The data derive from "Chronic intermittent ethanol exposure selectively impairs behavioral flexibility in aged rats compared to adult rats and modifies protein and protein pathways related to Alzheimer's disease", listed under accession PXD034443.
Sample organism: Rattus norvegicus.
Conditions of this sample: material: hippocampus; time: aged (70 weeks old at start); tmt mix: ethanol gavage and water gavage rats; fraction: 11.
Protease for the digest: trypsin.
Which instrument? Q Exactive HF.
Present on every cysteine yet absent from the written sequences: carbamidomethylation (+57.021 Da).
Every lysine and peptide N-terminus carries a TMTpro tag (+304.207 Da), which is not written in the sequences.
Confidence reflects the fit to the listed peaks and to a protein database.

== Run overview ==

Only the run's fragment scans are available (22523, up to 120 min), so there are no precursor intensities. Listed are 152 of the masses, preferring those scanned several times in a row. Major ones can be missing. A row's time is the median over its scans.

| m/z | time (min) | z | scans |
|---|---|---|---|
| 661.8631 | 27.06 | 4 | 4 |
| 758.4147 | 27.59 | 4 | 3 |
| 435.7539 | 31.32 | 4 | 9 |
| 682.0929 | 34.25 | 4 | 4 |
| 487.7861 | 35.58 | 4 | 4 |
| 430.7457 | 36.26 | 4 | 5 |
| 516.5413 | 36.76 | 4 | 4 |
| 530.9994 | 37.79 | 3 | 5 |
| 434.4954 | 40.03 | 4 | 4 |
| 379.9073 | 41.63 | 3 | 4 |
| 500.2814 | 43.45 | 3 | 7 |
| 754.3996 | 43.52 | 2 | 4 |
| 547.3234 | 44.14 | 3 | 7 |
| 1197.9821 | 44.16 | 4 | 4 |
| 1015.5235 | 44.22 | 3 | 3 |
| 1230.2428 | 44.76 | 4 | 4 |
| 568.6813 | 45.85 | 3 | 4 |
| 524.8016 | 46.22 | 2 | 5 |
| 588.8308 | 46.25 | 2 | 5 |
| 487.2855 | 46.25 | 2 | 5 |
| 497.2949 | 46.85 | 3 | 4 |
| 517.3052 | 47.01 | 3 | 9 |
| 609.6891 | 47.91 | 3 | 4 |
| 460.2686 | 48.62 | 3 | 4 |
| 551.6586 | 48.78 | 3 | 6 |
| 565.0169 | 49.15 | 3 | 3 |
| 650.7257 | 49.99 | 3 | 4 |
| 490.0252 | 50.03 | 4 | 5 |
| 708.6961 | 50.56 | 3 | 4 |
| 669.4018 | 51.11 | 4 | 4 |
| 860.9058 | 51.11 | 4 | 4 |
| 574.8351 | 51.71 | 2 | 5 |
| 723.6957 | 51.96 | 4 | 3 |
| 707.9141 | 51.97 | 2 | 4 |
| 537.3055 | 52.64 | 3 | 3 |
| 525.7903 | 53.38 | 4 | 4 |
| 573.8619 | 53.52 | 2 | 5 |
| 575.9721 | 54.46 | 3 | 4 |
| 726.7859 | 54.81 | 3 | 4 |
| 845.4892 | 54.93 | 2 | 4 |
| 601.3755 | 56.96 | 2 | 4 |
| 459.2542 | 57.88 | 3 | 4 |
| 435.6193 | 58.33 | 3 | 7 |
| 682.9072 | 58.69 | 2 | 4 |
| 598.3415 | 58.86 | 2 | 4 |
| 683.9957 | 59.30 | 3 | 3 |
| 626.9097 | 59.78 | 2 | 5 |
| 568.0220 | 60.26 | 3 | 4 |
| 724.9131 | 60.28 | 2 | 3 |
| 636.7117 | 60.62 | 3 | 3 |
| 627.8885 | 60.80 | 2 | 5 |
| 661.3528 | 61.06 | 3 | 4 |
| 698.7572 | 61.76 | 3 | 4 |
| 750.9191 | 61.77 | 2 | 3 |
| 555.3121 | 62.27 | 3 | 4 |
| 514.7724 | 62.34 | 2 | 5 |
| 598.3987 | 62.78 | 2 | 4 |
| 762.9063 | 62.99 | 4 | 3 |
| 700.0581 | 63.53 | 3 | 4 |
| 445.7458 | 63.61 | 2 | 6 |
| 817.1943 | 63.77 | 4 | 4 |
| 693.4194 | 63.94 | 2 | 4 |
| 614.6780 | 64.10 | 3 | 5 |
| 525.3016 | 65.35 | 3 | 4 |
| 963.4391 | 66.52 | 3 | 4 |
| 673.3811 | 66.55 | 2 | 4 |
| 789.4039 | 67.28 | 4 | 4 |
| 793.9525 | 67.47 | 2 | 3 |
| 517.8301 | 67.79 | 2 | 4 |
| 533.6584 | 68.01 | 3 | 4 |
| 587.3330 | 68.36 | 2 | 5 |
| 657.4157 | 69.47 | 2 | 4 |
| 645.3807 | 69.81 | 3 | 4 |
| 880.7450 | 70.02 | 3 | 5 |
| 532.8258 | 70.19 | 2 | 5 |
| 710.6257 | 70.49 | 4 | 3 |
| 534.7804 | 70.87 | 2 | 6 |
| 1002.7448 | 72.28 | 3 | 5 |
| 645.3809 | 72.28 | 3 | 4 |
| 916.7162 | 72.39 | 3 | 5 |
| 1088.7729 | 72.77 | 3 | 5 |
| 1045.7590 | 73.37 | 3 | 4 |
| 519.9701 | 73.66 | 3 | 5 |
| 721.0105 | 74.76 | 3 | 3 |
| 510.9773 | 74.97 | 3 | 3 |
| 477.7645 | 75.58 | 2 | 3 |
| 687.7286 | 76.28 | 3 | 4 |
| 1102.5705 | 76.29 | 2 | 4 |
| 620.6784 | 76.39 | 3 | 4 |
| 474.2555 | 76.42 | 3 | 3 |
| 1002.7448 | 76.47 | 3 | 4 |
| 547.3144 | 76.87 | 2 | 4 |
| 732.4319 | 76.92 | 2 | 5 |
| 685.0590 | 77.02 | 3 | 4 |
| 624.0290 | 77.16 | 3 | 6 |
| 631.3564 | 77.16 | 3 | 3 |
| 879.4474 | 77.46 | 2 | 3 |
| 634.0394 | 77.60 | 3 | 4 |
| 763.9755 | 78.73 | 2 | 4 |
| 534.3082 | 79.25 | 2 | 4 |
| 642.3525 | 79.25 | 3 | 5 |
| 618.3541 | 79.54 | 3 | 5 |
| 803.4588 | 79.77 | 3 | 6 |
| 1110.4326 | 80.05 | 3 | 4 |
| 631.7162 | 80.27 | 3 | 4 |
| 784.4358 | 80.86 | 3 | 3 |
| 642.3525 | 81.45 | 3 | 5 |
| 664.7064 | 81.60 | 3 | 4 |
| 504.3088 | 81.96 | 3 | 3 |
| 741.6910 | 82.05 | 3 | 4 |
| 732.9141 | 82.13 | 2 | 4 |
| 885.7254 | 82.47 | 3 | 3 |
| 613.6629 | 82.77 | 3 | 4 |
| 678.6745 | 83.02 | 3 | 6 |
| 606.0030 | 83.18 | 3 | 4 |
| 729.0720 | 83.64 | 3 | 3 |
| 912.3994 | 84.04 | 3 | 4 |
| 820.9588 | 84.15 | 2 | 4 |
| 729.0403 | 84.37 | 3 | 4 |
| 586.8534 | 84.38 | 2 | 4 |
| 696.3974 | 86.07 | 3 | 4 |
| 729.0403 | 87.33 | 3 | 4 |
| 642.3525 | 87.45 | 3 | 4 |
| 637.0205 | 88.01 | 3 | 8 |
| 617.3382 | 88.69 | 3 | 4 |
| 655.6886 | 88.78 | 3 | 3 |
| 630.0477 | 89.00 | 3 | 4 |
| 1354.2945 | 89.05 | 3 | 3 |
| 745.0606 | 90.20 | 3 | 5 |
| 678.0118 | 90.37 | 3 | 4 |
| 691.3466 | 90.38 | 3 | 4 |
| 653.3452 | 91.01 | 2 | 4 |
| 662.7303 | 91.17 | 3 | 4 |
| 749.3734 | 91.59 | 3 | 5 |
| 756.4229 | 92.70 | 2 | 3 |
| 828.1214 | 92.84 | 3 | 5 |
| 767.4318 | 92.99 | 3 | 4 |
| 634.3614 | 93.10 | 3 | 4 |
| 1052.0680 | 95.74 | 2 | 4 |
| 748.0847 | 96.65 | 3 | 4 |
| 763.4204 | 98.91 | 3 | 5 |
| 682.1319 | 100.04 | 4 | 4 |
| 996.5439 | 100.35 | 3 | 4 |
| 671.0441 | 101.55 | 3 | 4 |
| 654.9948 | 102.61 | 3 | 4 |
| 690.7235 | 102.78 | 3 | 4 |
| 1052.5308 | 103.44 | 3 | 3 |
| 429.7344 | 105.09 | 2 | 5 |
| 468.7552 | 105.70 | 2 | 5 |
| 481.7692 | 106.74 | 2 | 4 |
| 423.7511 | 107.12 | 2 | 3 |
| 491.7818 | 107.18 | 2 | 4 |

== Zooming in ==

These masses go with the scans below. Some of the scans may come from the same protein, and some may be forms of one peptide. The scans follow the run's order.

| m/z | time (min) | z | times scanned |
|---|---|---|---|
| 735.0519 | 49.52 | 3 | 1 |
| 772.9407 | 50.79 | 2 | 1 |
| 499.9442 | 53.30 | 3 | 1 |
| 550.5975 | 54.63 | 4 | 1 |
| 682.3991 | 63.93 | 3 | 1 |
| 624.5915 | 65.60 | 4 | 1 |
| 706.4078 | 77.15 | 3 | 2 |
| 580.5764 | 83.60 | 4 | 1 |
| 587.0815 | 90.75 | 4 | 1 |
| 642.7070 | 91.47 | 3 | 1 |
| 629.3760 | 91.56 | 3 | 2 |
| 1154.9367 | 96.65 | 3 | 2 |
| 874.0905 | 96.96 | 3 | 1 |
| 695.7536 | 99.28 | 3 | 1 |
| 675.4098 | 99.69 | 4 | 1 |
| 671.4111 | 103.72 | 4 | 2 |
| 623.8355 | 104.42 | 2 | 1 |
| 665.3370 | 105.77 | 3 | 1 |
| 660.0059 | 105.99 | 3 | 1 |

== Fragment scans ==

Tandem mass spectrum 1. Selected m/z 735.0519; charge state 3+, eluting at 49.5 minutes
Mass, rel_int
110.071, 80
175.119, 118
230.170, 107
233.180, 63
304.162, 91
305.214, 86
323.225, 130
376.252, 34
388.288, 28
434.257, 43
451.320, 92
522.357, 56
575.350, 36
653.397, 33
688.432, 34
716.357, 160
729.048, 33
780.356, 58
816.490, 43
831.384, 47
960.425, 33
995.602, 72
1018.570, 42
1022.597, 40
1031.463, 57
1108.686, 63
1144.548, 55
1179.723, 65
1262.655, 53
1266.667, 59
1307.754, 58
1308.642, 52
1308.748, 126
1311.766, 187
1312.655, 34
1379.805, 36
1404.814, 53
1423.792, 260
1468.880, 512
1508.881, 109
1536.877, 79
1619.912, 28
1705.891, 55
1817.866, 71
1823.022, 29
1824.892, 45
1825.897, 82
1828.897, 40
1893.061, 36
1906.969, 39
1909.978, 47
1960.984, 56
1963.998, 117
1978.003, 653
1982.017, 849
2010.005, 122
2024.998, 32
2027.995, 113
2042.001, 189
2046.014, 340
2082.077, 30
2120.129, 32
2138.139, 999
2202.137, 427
Ranking:
  EKELAEDIM[Oxidation]SEER (0.90)
Protein: Tetratricopeptide repeat protein 19, mitochondrial (Ttc19, D4A6D7)
Peak assignments: y1+ (175.119); y2+ (304.162); y6+ (780.356); b1+ (434.257); b3+ (995.602); b4+ (1108.686); b5+ (1179.723); b7+ (1423.792); b8+ (1536.877); y6-CH4SO+ (716.357); y7-CH4SO+ (831.384); y8-CH4SO+ (960.425); y9-CH4SO+ (1031.463); y10-CH4SO+ (1144.548); y12-CH4SO+ (1705.891); b9-CH4SO+ (1619.912); a8+ (1508.881); prec-H2O+++ (729.048); whole tag (305.214)

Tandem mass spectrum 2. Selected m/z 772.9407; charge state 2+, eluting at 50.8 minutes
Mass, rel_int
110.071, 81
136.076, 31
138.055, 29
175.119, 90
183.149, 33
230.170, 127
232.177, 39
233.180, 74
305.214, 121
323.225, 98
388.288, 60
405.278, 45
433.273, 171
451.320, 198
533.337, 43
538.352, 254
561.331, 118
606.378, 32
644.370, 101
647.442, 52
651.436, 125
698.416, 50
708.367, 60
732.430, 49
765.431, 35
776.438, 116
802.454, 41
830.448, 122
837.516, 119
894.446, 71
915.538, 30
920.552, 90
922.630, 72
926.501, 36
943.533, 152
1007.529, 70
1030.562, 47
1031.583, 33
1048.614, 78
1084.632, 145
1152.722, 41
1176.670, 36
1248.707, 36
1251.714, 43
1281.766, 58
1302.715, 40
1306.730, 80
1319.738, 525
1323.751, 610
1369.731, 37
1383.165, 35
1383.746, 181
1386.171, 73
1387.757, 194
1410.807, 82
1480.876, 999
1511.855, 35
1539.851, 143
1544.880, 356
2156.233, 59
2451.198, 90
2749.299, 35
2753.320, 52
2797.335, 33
Ranking:
  QQM[Oxidation]WISK (0.99)
Protein: Actin, cytoplasmic 2 (Actg1, P63259) (or a close relative)
Peak assignments: y1+ (451.320); y2+ (538.352); y3+ (651.436); y4+ (837.516); b1+ (433.273); b2+ (561.331); b3+ (708.367); b4+ (894.446); b5+ (1007.529); y5-CH4SO+ (920.552); y6-CH4SO+ (1048.614); b3-CH4SO+ (644.370); b4-CH4SO+ (830.448); b5-CH4SO+ (943.533); b6-CH4SO+ (1030.562); a1+ (405.278); a2+ (533.337); prec+ (1544.880); whole tag (305.214)

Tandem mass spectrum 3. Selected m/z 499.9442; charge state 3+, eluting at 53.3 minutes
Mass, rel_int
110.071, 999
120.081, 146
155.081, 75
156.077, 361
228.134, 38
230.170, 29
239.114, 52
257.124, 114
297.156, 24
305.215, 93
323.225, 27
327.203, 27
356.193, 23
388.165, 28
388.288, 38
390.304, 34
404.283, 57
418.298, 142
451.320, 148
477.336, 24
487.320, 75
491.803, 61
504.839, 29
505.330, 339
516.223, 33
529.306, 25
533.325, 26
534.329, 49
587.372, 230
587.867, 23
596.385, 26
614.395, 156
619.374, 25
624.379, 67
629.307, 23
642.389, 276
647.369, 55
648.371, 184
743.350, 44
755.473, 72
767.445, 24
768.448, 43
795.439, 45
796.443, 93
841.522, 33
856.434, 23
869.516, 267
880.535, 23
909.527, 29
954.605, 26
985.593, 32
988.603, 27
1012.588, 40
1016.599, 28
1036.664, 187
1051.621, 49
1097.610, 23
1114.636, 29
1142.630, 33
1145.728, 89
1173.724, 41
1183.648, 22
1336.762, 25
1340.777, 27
Ranking:
  LSHLNLCVTH (0.99)
Protein: Chitobiosyldiphosphodolichol beta-mannosyltransferase (Alg1, D4A5S6)
Peak assignments: y1+ (156.077); y2+ (257.124); y3+ (356.193); y4+ (516.223); y5+ (629.307); y6+ (743.350); y7+ (856.434); b1+ (418.298); b2+ (505.330); b3+ (642.389); b4+ (755.473); b5+ (869.516); b6++ (491.803); b7+ (1142.630); y2-H2O+ (239.114); b2-H2O+ (487.320); b3-H2O+ (624.379); a1+ (390.304); a2+ (477.336); a3+ (614.395); a5+ (841.522); a7+ (1114.636); int LN (228.134); int NLC (388.165); imm(H) (110.071); whole tag (305.215)

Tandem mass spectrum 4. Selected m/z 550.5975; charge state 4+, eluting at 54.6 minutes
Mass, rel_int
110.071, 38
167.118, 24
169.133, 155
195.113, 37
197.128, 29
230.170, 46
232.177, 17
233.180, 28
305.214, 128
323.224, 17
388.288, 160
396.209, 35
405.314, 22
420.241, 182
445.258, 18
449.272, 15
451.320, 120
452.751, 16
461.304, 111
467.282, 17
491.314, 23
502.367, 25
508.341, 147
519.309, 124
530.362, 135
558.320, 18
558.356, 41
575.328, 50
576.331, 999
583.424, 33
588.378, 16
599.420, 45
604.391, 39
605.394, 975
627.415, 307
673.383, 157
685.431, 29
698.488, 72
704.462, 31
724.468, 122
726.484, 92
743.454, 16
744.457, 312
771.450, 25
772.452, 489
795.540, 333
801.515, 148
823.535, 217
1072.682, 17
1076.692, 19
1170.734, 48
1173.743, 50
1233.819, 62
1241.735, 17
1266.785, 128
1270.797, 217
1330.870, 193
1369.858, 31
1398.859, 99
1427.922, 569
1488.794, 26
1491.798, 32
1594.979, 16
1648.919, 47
Ranking:
  DVGPVPPKPVPGK (0.99)
Protein: Disks large homolog 3 (Dlg3, Q62936)
Peak assignments: y1+ (451.320); y2+ (508.341); y3+ (605.394); y4+ (704.462); y5+ (801.515); y6+ (1233.819); y7+ (1330.870); y8+ (1427.922); b1+ (420.241); b2+ (519.309); b3+ (576.331); b4+ (673.383); b5+ (772.452); b8+ (1398.859); b10+ (1594.979); b3-H2O+ (558.320); a2+ (491.314); a5+ (744.457); int PP-CO (167.118); int PV-CO (169.133); int PP (195.113); int PV (197.128); int PK-CO (502.367); int PK (530.362); int PPK (627.415); int PPKP (724.468); int VPPK (726.484); int PVPPK (823.535); whole tag (305.214)

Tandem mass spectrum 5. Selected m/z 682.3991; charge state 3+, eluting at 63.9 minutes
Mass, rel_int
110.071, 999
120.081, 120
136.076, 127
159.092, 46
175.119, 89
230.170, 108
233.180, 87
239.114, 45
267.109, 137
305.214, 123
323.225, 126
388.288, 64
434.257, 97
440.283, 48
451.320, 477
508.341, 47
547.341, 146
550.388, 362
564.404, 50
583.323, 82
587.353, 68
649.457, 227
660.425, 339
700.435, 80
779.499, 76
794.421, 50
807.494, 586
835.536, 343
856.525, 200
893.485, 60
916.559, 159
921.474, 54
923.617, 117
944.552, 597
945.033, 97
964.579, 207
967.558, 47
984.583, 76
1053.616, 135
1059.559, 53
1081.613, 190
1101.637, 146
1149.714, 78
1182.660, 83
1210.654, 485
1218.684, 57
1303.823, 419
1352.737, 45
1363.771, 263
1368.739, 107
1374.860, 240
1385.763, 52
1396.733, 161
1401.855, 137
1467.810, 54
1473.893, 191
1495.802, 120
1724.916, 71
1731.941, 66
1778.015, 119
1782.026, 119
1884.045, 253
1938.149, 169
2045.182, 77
Ranking:
  ELLFHHEWVVK (0.99)
Protein: a variant or close relative of Transportin 2 (Tnpo2, D3ZER6)
Peak assignments: y1+ (451.320); y2+ (550.388); y3+ (649.457); y4+ (835.536); y5+ (964.579); y6+ (1101.637); y8+ (1385.763); b1+ (434.257); b2+ (547.341); b3+ (660.425); b4+ (807.494); b5+ (944.552); b6+ (1081.613); b7+ (1210.654); b8+ (1396.733); b9+ (1495.802); y8-NH3+ (1368.739); a4+ (779.499); a5+ (916.559); a6+ (1053.616); a7+ (1182.660); a9+ (1467.810); prec+ (2045.182); int HE-CO (239.114); int HE (267.109); imm(H) (110.071); imm(F) (120.081); imm(W) (159.092); whole tag (305.214)

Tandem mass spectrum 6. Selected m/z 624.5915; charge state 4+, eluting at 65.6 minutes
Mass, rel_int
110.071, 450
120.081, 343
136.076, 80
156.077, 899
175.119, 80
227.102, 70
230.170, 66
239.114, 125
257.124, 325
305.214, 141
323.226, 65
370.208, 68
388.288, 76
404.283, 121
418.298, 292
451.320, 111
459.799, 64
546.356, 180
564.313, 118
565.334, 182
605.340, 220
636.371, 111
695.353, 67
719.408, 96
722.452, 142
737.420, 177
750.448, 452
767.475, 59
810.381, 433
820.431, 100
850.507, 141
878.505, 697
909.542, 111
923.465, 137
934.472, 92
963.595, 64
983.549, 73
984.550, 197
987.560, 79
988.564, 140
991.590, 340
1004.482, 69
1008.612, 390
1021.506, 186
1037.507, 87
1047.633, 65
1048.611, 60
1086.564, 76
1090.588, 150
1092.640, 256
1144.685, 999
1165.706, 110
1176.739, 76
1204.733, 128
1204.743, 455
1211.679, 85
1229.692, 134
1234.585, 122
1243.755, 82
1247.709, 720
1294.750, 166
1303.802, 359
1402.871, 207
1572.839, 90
Ranking: no reliable match

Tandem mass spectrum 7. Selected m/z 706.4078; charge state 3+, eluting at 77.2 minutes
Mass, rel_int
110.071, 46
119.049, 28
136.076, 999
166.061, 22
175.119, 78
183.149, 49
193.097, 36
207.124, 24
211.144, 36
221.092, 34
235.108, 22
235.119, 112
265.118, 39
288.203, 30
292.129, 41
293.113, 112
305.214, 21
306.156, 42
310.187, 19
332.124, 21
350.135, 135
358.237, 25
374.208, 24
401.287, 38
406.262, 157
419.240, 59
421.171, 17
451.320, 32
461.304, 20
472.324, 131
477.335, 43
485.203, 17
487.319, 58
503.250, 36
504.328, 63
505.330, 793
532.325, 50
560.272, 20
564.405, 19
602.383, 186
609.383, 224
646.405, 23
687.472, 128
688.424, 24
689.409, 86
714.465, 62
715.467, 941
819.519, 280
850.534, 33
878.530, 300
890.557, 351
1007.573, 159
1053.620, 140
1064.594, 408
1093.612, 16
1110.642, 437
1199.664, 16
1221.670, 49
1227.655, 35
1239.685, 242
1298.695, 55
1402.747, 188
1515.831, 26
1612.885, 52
Ranking:
  TVPIYEGYALPHAILR (0.99)
Protein: Actin, cytoplasmic 2 (Actg1, P63259) (or a close relative)
Peak assignments: y1+ (175.119); y2+ (288.203); y3+ (401.287); y4+ (472.324); y5+ (609.383); y7+ (819.519); y8+ (890.557); y9+ (1053.620); y10+ (1110.642); y11+ (1239.685); y12+ (1402.747); y13+ (1515.831); y14+ (1612.885); b1+ (406.262); b2+ (505.330); b3+ (602.383); b4+ (715.467); b5+ (878.530); b6+ (1007.573); b7+ (1064.594); b8+ (1227.655); b9+ (1298.695); y6-NH3+ (689.409); y10-NH3+ (1093.612); y11-H2O+ (1221.670); b2-H2O+ (487.319); a2+ (477.335); a4+ (687.472); a5+ (850.534); a8+ (1199.664); int PI-CO (183.149); int GY-CO (193.097); int PH-CO (207.124); int PI (211.144); int GY (221.092); int YA (235.108); int PH (235.119); int YE-CO (265.118); int GYA (292.129); int YE (293.113); int PHA (306.156); int YEG-H2O (332.124); int YEG (350.135); int PIY (374.208); int ALPH (419.240); int EGYA (421.171); int PIYE (503.250); int PHAIL (532.325); int PIYEG (560.272); imm(H) (110.071); imm(Y) (136.076); whole tag (305.214)

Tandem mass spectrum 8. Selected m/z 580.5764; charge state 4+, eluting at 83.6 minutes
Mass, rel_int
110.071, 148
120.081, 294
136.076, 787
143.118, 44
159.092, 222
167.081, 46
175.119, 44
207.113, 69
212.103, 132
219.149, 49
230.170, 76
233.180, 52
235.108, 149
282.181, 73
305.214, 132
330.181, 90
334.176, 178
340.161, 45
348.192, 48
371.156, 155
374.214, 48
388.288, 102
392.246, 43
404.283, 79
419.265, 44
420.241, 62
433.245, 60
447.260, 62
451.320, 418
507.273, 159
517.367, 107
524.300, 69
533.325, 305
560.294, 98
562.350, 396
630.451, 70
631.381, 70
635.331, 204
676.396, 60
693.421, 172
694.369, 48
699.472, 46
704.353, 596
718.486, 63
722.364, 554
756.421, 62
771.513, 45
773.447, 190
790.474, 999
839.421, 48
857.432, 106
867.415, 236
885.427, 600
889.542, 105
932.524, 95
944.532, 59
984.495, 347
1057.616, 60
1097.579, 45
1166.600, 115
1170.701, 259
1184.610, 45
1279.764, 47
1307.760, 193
Ranking:
  SDQSYVISFVVPNQK (0.99)
Protein: Long-chain-fatty-acid--CoA ligase 4 (Acsl4, O35547)
Peak assignments: y1+ (451.320); y3+ (693.421); y4+ (790.474); y5+ (889.542); b1+ (392.246); b2+ (507.273); b3+ (635.331); b4+ (722.364); b5+ (885.427); b6+ (984.495); b7+ (1097.579); b8+ (1184.610); y2-NH3+ (562.350); y3-NH3+ (676.396); y4-NH3+ (773.447); b4-H2O+ (704.353); b5-H2O+ (867.415); b8-H2O+ (1166.600); a4+ (694.369); a5+ (857.432); int SF-CO (207.113); int PN (212.103); int SF (235.108); int ISF-H2O (330.181); int SFV (334.176); int PNQ (340.161); int ISF (348.192); int SFVV (433.245); int VISF (447.260); imm(F) (120.081); imm(Y) (136.076); whole tag (305.214)

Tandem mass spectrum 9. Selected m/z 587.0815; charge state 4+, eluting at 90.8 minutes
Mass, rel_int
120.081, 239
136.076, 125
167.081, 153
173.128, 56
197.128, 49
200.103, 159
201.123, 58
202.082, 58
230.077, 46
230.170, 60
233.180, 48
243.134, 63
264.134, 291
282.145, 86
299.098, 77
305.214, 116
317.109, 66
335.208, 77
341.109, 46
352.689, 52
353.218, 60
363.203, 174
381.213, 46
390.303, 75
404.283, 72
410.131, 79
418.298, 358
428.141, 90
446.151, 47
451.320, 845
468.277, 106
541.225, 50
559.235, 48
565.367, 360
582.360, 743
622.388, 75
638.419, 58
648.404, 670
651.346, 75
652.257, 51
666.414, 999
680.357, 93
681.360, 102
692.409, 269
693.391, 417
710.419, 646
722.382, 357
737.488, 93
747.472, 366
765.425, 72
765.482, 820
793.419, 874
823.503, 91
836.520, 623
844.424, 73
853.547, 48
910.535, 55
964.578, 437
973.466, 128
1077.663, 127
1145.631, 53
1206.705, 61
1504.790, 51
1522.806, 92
Ranking:
  IFTVAQLEDNSIQMK (0.99)
Protein: RCG27287, isoform CRA_a (Slc12a6, A6HP46)
Peak assignments: y1+ (451.320); y2+ (582.360); y3+ (710.419); y4+ (823.503); y5+ (910.535); b1+ (418.298); b2+ (565.367); b3+ (666.414); b4+ (765.482); b5+ (836.520); b6+ (964.578); b7+ (1077.663); b8+ (1206.705); b11+ (1522.806); y3-H2O+ (692.409); y3-NH3+ (693.391); b3-H2O+ (648.404); b4-H2O+ (747.472); b11-H2O+ (1504.790); a1+ (390.303); a3+ (638.419); a4+ (737.488); int TV-CO (173.128); int AQ (200.103); int TV (201.123); int NS (202.082); int DN (230.077); int LE (243.134); int DNS-H2O (299.098); int DNS (317.109); int EDNS (446.151); imm(F) (120.081); whole tag (305.214)

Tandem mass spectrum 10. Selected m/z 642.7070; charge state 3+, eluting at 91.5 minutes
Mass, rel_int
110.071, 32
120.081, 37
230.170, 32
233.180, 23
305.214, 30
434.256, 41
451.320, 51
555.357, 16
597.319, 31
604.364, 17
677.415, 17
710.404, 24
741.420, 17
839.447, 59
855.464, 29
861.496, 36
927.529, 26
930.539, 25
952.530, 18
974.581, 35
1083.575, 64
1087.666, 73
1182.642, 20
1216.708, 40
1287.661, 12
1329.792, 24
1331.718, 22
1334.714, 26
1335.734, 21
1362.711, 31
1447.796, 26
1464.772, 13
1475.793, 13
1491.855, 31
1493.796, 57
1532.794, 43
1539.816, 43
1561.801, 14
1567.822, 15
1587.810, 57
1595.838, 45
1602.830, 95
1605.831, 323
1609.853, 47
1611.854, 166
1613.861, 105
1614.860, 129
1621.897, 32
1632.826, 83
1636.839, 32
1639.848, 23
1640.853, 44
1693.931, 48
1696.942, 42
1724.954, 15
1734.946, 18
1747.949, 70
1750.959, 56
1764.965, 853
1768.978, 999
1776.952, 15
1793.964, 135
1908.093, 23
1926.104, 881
Ranking: unidentified

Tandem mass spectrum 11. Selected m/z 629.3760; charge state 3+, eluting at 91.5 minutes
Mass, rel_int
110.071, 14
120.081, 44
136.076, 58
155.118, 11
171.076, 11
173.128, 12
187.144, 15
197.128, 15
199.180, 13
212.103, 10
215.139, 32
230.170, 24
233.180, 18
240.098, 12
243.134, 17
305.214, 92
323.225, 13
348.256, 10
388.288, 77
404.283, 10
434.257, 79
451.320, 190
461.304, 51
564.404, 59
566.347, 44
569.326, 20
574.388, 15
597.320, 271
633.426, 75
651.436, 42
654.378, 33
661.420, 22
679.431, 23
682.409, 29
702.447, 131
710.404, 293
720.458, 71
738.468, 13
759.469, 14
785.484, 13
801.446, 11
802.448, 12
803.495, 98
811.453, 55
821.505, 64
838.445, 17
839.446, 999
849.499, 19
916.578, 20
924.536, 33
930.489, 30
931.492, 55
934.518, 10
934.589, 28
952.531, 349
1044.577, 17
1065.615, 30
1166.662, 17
Ranking:
  EYIEIITS[Dehydrated]SIK (0.60)
  EYIEIITSS[Dehydrated]IK (0.20)
  EYIEIIT[Dehydrated]SSIK (0.10)
The site of the modification is ambiguous.
Protein: Protein BRICK1 (Brk1, A6IBT1)
Peak assignments (best match): y1+ (451.320); y2+ (564.404); y3+ (651.436); y4+ (720.458); y5+ (821.505); y6+ (934.589); b1+ (434.257); b2+ (597.320); b3+ (710.404); b4+ (839.446); b5+ (952.531); b6+ (1065.615); b7+ (1166.662); y3-H2O+ (633.426); y4-H2O+ (702.447); y5-H2O+ (803.495); y6-H2O+ (916.578); b5-H2O+ (934.518); a2+ (569.326); a3+ (682.409); a4+ (811.453); a5+ (924.536); int TS[Dehydrated] (171.076); int IT-CO (187.144); int IT-H2O (197.128); int IT (215.139); int IE (243.134); imm(Y) (136.076); whole tag (305.214)

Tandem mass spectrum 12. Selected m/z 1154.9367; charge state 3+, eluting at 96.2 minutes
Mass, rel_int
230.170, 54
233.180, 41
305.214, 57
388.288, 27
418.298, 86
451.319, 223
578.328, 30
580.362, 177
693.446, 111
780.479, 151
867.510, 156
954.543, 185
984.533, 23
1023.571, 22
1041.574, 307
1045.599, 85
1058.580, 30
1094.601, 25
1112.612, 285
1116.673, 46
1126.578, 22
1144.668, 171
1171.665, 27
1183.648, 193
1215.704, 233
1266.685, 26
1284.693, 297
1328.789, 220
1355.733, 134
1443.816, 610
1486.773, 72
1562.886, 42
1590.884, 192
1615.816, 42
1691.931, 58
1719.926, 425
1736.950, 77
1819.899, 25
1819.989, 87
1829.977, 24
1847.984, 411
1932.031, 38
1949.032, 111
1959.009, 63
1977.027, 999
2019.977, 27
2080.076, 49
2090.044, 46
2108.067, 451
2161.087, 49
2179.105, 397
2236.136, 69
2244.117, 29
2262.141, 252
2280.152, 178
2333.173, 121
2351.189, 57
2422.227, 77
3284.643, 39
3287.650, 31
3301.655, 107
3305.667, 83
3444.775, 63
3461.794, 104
Ranking: no reliable match

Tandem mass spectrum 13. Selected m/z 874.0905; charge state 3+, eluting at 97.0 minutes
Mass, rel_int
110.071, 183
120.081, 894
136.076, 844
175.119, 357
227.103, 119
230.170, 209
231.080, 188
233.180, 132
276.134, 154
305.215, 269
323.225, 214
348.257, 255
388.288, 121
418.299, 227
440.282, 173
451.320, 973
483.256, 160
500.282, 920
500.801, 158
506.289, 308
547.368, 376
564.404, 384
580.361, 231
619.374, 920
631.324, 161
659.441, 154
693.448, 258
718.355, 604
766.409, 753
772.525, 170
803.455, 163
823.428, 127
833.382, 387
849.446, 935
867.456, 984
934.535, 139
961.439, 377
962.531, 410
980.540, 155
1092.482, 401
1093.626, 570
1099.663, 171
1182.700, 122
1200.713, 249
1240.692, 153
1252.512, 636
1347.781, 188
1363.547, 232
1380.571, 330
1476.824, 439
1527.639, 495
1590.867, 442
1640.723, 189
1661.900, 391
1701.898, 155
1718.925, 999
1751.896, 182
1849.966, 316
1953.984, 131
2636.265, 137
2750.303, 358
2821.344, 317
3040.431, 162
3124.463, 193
Ranking:
  SNIM[Oxidation]TLLFQCMQDSMPEVR (0.99)
Protein: Transportin 2 (Tnpo2, D3ZER6)
Peak assignments: y1+ (175.119); y4+ (500.282); y5+ (631.324); y6+ (718.355); y7+ (833.382); y8+ (961.439); y9+ (1092.482); y10+ (1252.512); y11+ (1380.571); y12+ (1527.639); y13+ (1640.723); b2+ (506.289); b3+ (619.374); b4+ (766.409); b5+ (867.456); b6+ (980.540); b7+ (1093.626); b8+ (1240.692); y4-NH3+ (483.256); y11-NH3+ (1363.547); b5-CH4SO+ (803.455); b5-H2O+ (849.446); b6-H2O+ (962.531); int PE (227.103); int FQ (276.134); imm(F) (120.081); whole tag (305.215)

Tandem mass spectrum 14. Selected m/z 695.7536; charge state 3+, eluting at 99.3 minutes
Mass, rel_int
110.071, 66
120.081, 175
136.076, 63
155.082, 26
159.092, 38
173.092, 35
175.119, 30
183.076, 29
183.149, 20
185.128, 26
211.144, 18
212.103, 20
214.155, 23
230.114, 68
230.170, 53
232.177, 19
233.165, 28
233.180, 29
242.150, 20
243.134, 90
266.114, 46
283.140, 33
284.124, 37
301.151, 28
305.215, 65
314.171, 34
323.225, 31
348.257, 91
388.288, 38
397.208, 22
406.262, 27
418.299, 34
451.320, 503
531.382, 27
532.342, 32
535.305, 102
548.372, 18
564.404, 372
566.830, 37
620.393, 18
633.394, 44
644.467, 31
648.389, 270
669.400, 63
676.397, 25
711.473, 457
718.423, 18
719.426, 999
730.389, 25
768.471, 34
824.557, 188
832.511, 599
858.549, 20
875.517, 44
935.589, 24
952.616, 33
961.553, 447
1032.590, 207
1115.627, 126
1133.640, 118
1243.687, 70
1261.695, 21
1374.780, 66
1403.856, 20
Ranking:
  TEIALEATQLFLK (0.99)
Protein: DEP domain-containing protein 7 (Depdc7, Q4QR86)
Peak assignments: y1+ (451.320); y2+ (564.404); y3+ (711.473); y4+ (824.557); y5+ (952.616); b1+ (406.262); b2+ (535.305); b3+ (648.389); b4+ (719.426); b5+ (832.511); b6+ (961.553); b7+ (1032.590); b8+ (1133.640); b9+ (1261.695); b10+ (1374.780); y5-NH3+ (935.589); b8-H2O+ (1115.627); b9-H2O+ (1243.687); a3+ (620.393); int AT-H2O (155.082); int AT (173.092); int IA (185.128); int TQ-H2O (212.103); int QL-CO (214.155); int TQ (230.114); int QL (242.150); int EI (243.134); int ATQ-H2O (283.140); int ATQ (301.151); int EIA (314.171); imm(F) (120.081); whole tag (305.215)

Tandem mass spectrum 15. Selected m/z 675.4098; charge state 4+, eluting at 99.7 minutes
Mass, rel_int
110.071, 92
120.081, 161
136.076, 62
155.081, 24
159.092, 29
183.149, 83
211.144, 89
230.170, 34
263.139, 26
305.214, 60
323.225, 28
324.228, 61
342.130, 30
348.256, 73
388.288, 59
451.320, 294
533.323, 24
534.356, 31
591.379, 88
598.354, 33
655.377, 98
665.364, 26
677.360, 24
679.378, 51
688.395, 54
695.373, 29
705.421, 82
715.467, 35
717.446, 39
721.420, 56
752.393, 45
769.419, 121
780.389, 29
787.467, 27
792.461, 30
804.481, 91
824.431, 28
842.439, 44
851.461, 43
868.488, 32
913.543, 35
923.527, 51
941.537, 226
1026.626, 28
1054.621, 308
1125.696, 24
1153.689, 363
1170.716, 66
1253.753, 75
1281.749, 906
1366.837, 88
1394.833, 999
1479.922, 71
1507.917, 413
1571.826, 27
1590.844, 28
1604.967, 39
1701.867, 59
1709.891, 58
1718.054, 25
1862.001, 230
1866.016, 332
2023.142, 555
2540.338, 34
Ranking:
  EVLASHLVQLIPILVNGM[Oxidation]K (0.99)
Protein: Transportin 2 (Tnpo2, D3ZER6)
Peak assignments: y1+ (451.320); y2+ (598.354); y3+ (655.377); y4+ (769.419); y5+ (868.488); b2+ (533.323); b4+ (717.446); b5+ (804.481); b6+ (941.537); b7+ (1054.621); b8+ (1153.689); b9+ (1281.749); b10+ (1394.833); b11+ (1507.917); b12+ (1604.967); b13+ (1718.054); y2-CH4SO+ (534.356); y3-CH4SO+ (591.379); y4-CH4SO+ (705.421); y4-NH3+ (752.393); y5-NH3+ (851.461); b6-H2O+ (923.527); a6+ (913.543); a7+ (1026.626); a8+ (1125.696); a9+ (1253.753); a10+ (1366.837); a11+ (1479.922); int IP-CO (183.149); int IP (211.144); int LIP (324.228); imm(H) (110.071); whole tag (305.214)

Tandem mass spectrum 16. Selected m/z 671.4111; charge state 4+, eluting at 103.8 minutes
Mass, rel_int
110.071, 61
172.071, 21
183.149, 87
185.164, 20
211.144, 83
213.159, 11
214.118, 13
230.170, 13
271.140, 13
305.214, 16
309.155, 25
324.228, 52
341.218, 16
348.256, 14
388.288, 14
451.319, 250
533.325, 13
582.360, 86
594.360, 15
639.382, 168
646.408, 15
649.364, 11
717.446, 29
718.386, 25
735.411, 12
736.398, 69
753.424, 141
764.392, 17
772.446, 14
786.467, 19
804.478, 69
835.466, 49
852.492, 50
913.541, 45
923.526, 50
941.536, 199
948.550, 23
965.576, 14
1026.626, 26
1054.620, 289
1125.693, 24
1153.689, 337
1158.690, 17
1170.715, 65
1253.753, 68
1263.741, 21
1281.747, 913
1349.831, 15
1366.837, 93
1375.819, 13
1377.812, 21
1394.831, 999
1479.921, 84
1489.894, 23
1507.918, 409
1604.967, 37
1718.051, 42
Compared with scan 15, this peptide measures about 15.99 Da lighter. Shared peaks include that scan's b7+, b8+, b9+, b10+, b11+, b12+, b13+ and y1+. Moved by the same mass: that scan's y2+ to 582.360, y3+ to 639.382, y4+ to 753.424, y5+ to 852.492.
Ranking:
  EVLASHLVQLIPILVNGMK (0.99)
Protein: Transportin 2 (Tnpo2, D3ZER6)
Peak assignments: y1+ (451.319); y2+ (582.360); y3+ (639.382); y4+ (753.424); y5+ (852.492); y6+ (965.576); b2+ (533.325); b3+ (646.408); b4+ (717.446); b5+ (804.478); b6+ (941.536); b7+ (1054.620); b8+ (1153.689); b9+ (1281.747); b10+ (1394.831); b11+ (1507.918); b12+ (1604.967); b13+ (1718.051); y4-H2O+ (735.411); y4-NH3+ (736.398); y5-NH3+ (835.466); y6-NH3+ (948.550); y8-NH3+ (1158.690); b5-H2O+ (786.467); b6-H2O+ (923.526); b9-H2O+ (1263.741); b10-NH3+ (1377.812); b11-H2O+ (1489.894); a6+ (913.541); a7+ (1026.626); a8+ (1125.693); a9+ (1253.753); a10+ (1366.837); a11+ (1479.921); int NG (172.071); int IP-CO (183.149); int VL-CO (185.164); int IP (211.144); int VL (213.159); int VN (214.118); int VNG (271.140); int LIP (324.228); int LVQ (341.218); int PILVNG (594.360); imm(H) (110.071); whole tag (305.214)

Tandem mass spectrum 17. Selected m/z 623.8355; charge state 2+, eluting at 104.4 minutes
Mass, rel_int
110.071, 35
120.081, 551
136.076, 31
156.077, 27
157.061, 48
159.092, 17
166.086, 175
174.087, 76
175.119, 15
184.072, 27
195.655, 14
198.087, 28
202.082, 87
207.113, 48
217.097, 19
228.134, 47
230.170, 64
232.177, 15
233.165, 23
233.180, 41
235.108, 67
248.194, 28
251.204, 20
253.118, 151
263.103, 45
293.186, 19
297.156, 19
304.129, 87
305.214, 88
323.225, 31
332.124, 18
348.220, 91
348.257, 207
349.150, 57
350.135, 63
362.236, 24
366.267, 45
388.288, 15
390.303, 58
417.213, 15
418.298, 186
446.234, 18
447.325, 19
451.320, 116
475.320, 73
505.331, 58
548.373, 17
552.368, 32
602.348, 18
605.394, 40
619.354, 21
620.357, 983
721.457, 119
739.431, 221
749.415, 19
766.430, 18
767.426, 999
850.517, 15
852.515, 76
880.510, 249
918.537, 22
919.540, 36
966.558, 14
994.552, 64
Ranking:
  ISDFLNSF (0.99)
Protein: Protein BRICK1 (Brk1, A6IBT1)
Peak assignments: y1+ (166.086); y2+ (253.118); b1+ (418.298); b2+ (505.331); b3+ (620.357); b4+ (767.426); b5+ (880.510); b6+ (994.552); y2-H2O+ (235.108); y3-H2O+ (349.150); y3-NH3+ (350.135); b3-H2O+ (602.348); b4-H2O+ (749.415); a1+ (390.303); a4+ (739.431); a5+ (852.515); a6+ (966.558); int NS-CO (174.087); int NS-H2O (184.072); int NS (202.082); int LN (228.134); int DF (263.103); imm(F) (120.081); whole tag (305.214)

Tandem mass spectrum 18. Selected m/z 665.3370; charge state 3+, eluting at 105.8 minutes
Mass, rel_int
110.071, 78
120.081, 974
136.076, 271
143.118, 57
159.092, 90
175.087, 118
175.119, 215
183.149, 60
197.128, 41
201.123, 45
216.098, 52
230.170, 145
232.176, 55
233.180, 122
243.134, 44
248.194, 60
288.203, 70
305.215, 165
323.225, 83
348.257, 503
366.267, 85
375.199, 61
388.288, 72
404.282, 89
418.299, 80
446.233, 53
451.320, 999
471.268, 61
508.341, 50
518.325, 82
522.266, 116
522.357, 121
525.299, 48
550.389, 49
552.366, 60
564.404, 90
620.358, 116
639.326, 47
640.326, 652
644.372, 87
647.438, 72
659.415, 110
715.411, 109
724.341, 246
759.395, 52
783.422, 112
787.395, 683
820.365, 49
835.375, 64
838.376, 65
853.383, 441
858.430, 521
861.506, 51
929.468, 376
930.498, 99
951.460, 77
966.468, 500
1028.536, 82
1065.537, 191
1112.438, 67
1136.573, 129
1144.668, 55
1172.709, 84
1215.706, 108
Ranking:
  GYDFAAVLEW[Oxidation]FAER (0.90)
Protein: EH domain-containing protein 1 (Ehd1, Q641Z6) (or a close relative)
Peak assignments: y1+ (175.119); y3+ (375.199); y4+ (522.266); y5+ (724.341); y6+ (853.383); y7+ (966.468); y8+ (1065.537); y9+ (1136.573); b2+ (525.299); b3+ (640.326); b4+ (787.395); b5+ (858.430); b6+ (929.468); b7+ (1028.536); y6-H2O+ (835.375); a4+ (759.395); int LE (243.134); imm(F) (120.081); imm(Y) (136.076); imm(W) (159.092); whole tag (305.215)

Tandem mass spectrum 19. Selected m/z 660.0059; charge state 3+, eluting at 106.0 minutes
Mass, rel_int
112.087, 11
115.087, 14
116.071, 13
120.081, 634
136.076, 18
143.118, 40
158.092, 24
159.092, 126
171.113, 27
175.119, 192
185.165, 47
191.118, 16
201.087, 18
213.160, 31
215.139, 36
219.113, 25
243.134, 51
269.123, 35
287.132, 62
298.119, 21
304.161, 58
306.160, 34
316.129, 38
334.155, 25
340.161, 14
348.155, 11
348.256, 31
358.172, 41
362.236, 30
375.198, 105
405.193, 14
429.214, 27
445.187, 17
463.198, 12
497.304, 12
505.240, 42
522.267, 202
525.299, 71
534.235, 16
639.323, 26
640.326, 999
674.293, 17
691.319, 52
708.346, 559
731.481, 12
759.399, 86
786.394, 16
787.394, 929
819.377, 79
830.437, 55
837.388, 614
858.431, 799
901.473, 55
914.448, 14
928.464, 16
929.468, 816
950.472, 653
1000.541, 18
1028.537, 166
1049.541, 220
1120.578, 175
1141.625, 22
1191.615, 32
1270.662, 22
Compared with scan 18, the neutral mass is about 15.99 Da lighter. Shared peaks include that scan's b3+, b4+, b5+, b6+, b7+, y1+, y3+ and y4+. Shifted by that mass: that scan's y5+ to 708.346, y6+ to 837.388, y7+ to 950.472, y8+ to 1049.541, y9+ to 1120.578.
Ranking:
  GYDFAAVLEWFAER (0.99)
Protein: EH domain-containing protein 1 (Ehd1, Q641Z6) (or a close relative)
Peak assignments: y1+ (175.119); y2+ (304.161); y3+ (375.198); y4+ (522.267); y5+ (708.346); y6+ (837.388); y7+ (950.472); y8+ (1049.541); y9+ (1120.578); y10+ (1191.615); b1+ (362.236); b2+ (525.299); b3+ (640.326); b4+ (787.394); b5+ (858.431); b6+ (929.468); b7+ (1028.537); b8+ (1141.625); b9+ (1270.662); y1-NH3+ (158.092); y2-NH3+ (287.132); y3-NH3+ (358.172); y4-NH3+ (505.240); y5-NH3+ (691.319); y6-H2O+ (819.377); a2+ (497.304); a4+ (759.399); a5+ (830.437); a6+ (901.473); a7+ (1000.541); int AV-CO (143.118); int AV (171.113); int VL-CO (185.165); int FA-CO (191.118); int AE (201.087); int VL (213.160); int LE-CO (215.139); int FA (219.113); int LE (243.134); int EW-H2O (298.119); int WF-CO (306.160); int EW (316.129); int WF (334.155); int FAE (348.155); int WFA (405.193); int LEW (429.214); int EWF-H2O (445.187); int EWF (463.198); int EWFA (534.235); imm(R-NH3) (112.087); imm(F) (120.081); imm(Y) (136.076); imm(W) (159.092)

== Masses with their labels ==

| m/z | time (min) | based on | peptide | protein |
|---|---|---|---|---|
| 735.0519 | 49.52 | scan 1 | EKELAEDIM[Oxidation]SEER | Ttc19 |
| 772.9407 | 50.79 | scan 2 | QQM[Oxidation]WISK | Actg1 (or a close relative) |
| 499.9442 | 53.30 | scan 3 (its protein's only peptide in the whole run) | LSHLNLCVTH | Alg1 (rests on one peptide) |
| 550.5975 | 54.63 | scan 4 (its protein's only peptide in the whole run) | DVGPVPPKPVPGK | Dlg3 (rests on one peptide) |
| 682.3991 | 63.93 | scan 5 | ELLFHHEWVVK | a variant or close relative of Tnpo2 |
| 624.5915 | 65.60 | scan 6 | unlabelled | - |
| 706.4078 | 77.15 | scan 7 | TVPIYEGYALPHAILR | Actg1 (or a close relative) |
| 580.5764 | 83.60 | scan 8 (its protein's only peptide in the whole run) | SDQSYVISFVVPNQK | Acsl4 (rests on one peptide) |
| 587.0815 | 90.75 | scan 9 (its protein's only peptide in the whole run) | IFTVAQLEDNSIQMK | Slc12a6 (rests on one peptide) |
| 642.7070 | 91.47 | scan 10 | unlabelled | - |
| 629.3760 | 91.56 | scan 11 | EYIEIITS[Dehydrated]SIK (site uncertain) | Brk1 |
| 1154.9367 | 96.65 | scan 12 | unlabelled | - |
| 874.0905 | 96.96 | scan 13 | SNIM[Oxidation]TLLFQCMQDSMPEVR | Tnpo2 |
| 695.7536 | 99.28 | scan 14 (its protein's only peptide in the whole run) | TEIALEATQLFLK | Depdc7 (rests on one peptide) |
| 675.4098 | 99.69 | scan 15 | EVLASHLVQLIPILVNGM[Oxidation]K | Tnpo2 |
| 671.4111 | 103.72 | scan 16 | EVLASHLVQLIPILVNGMK | Tnpo2 |
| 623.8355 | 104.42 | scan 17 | ISDFLNSF | Brk1 |
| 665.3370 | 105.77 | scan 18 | GYDFAAVLEW[Oxidation]FAER | Ehd1 (or a close relative) |
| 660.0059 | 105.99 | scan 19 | GYDFAAVLEWFAER | Ehd1 (or a close relative) |

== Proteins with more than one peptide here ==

- Scans 2 and 7: 2 peptides of Actin, cytoplasmic 2 (Actg1, P63259). These scans cover residues 162-177 and 353-359 of its 375 residues. Each could also come from a close relative.
- Scans 5, 13, 15 and 16: 3 peptides of Transportin 2 (Tnpo2, D3ZER6) or of its close relatives.
- Scans 11 and 17: 2 peptides of Protein BRICK1 (Brk1, A6IBT1). These scans cover residues 20-30 and 32-39 of its 75 residues.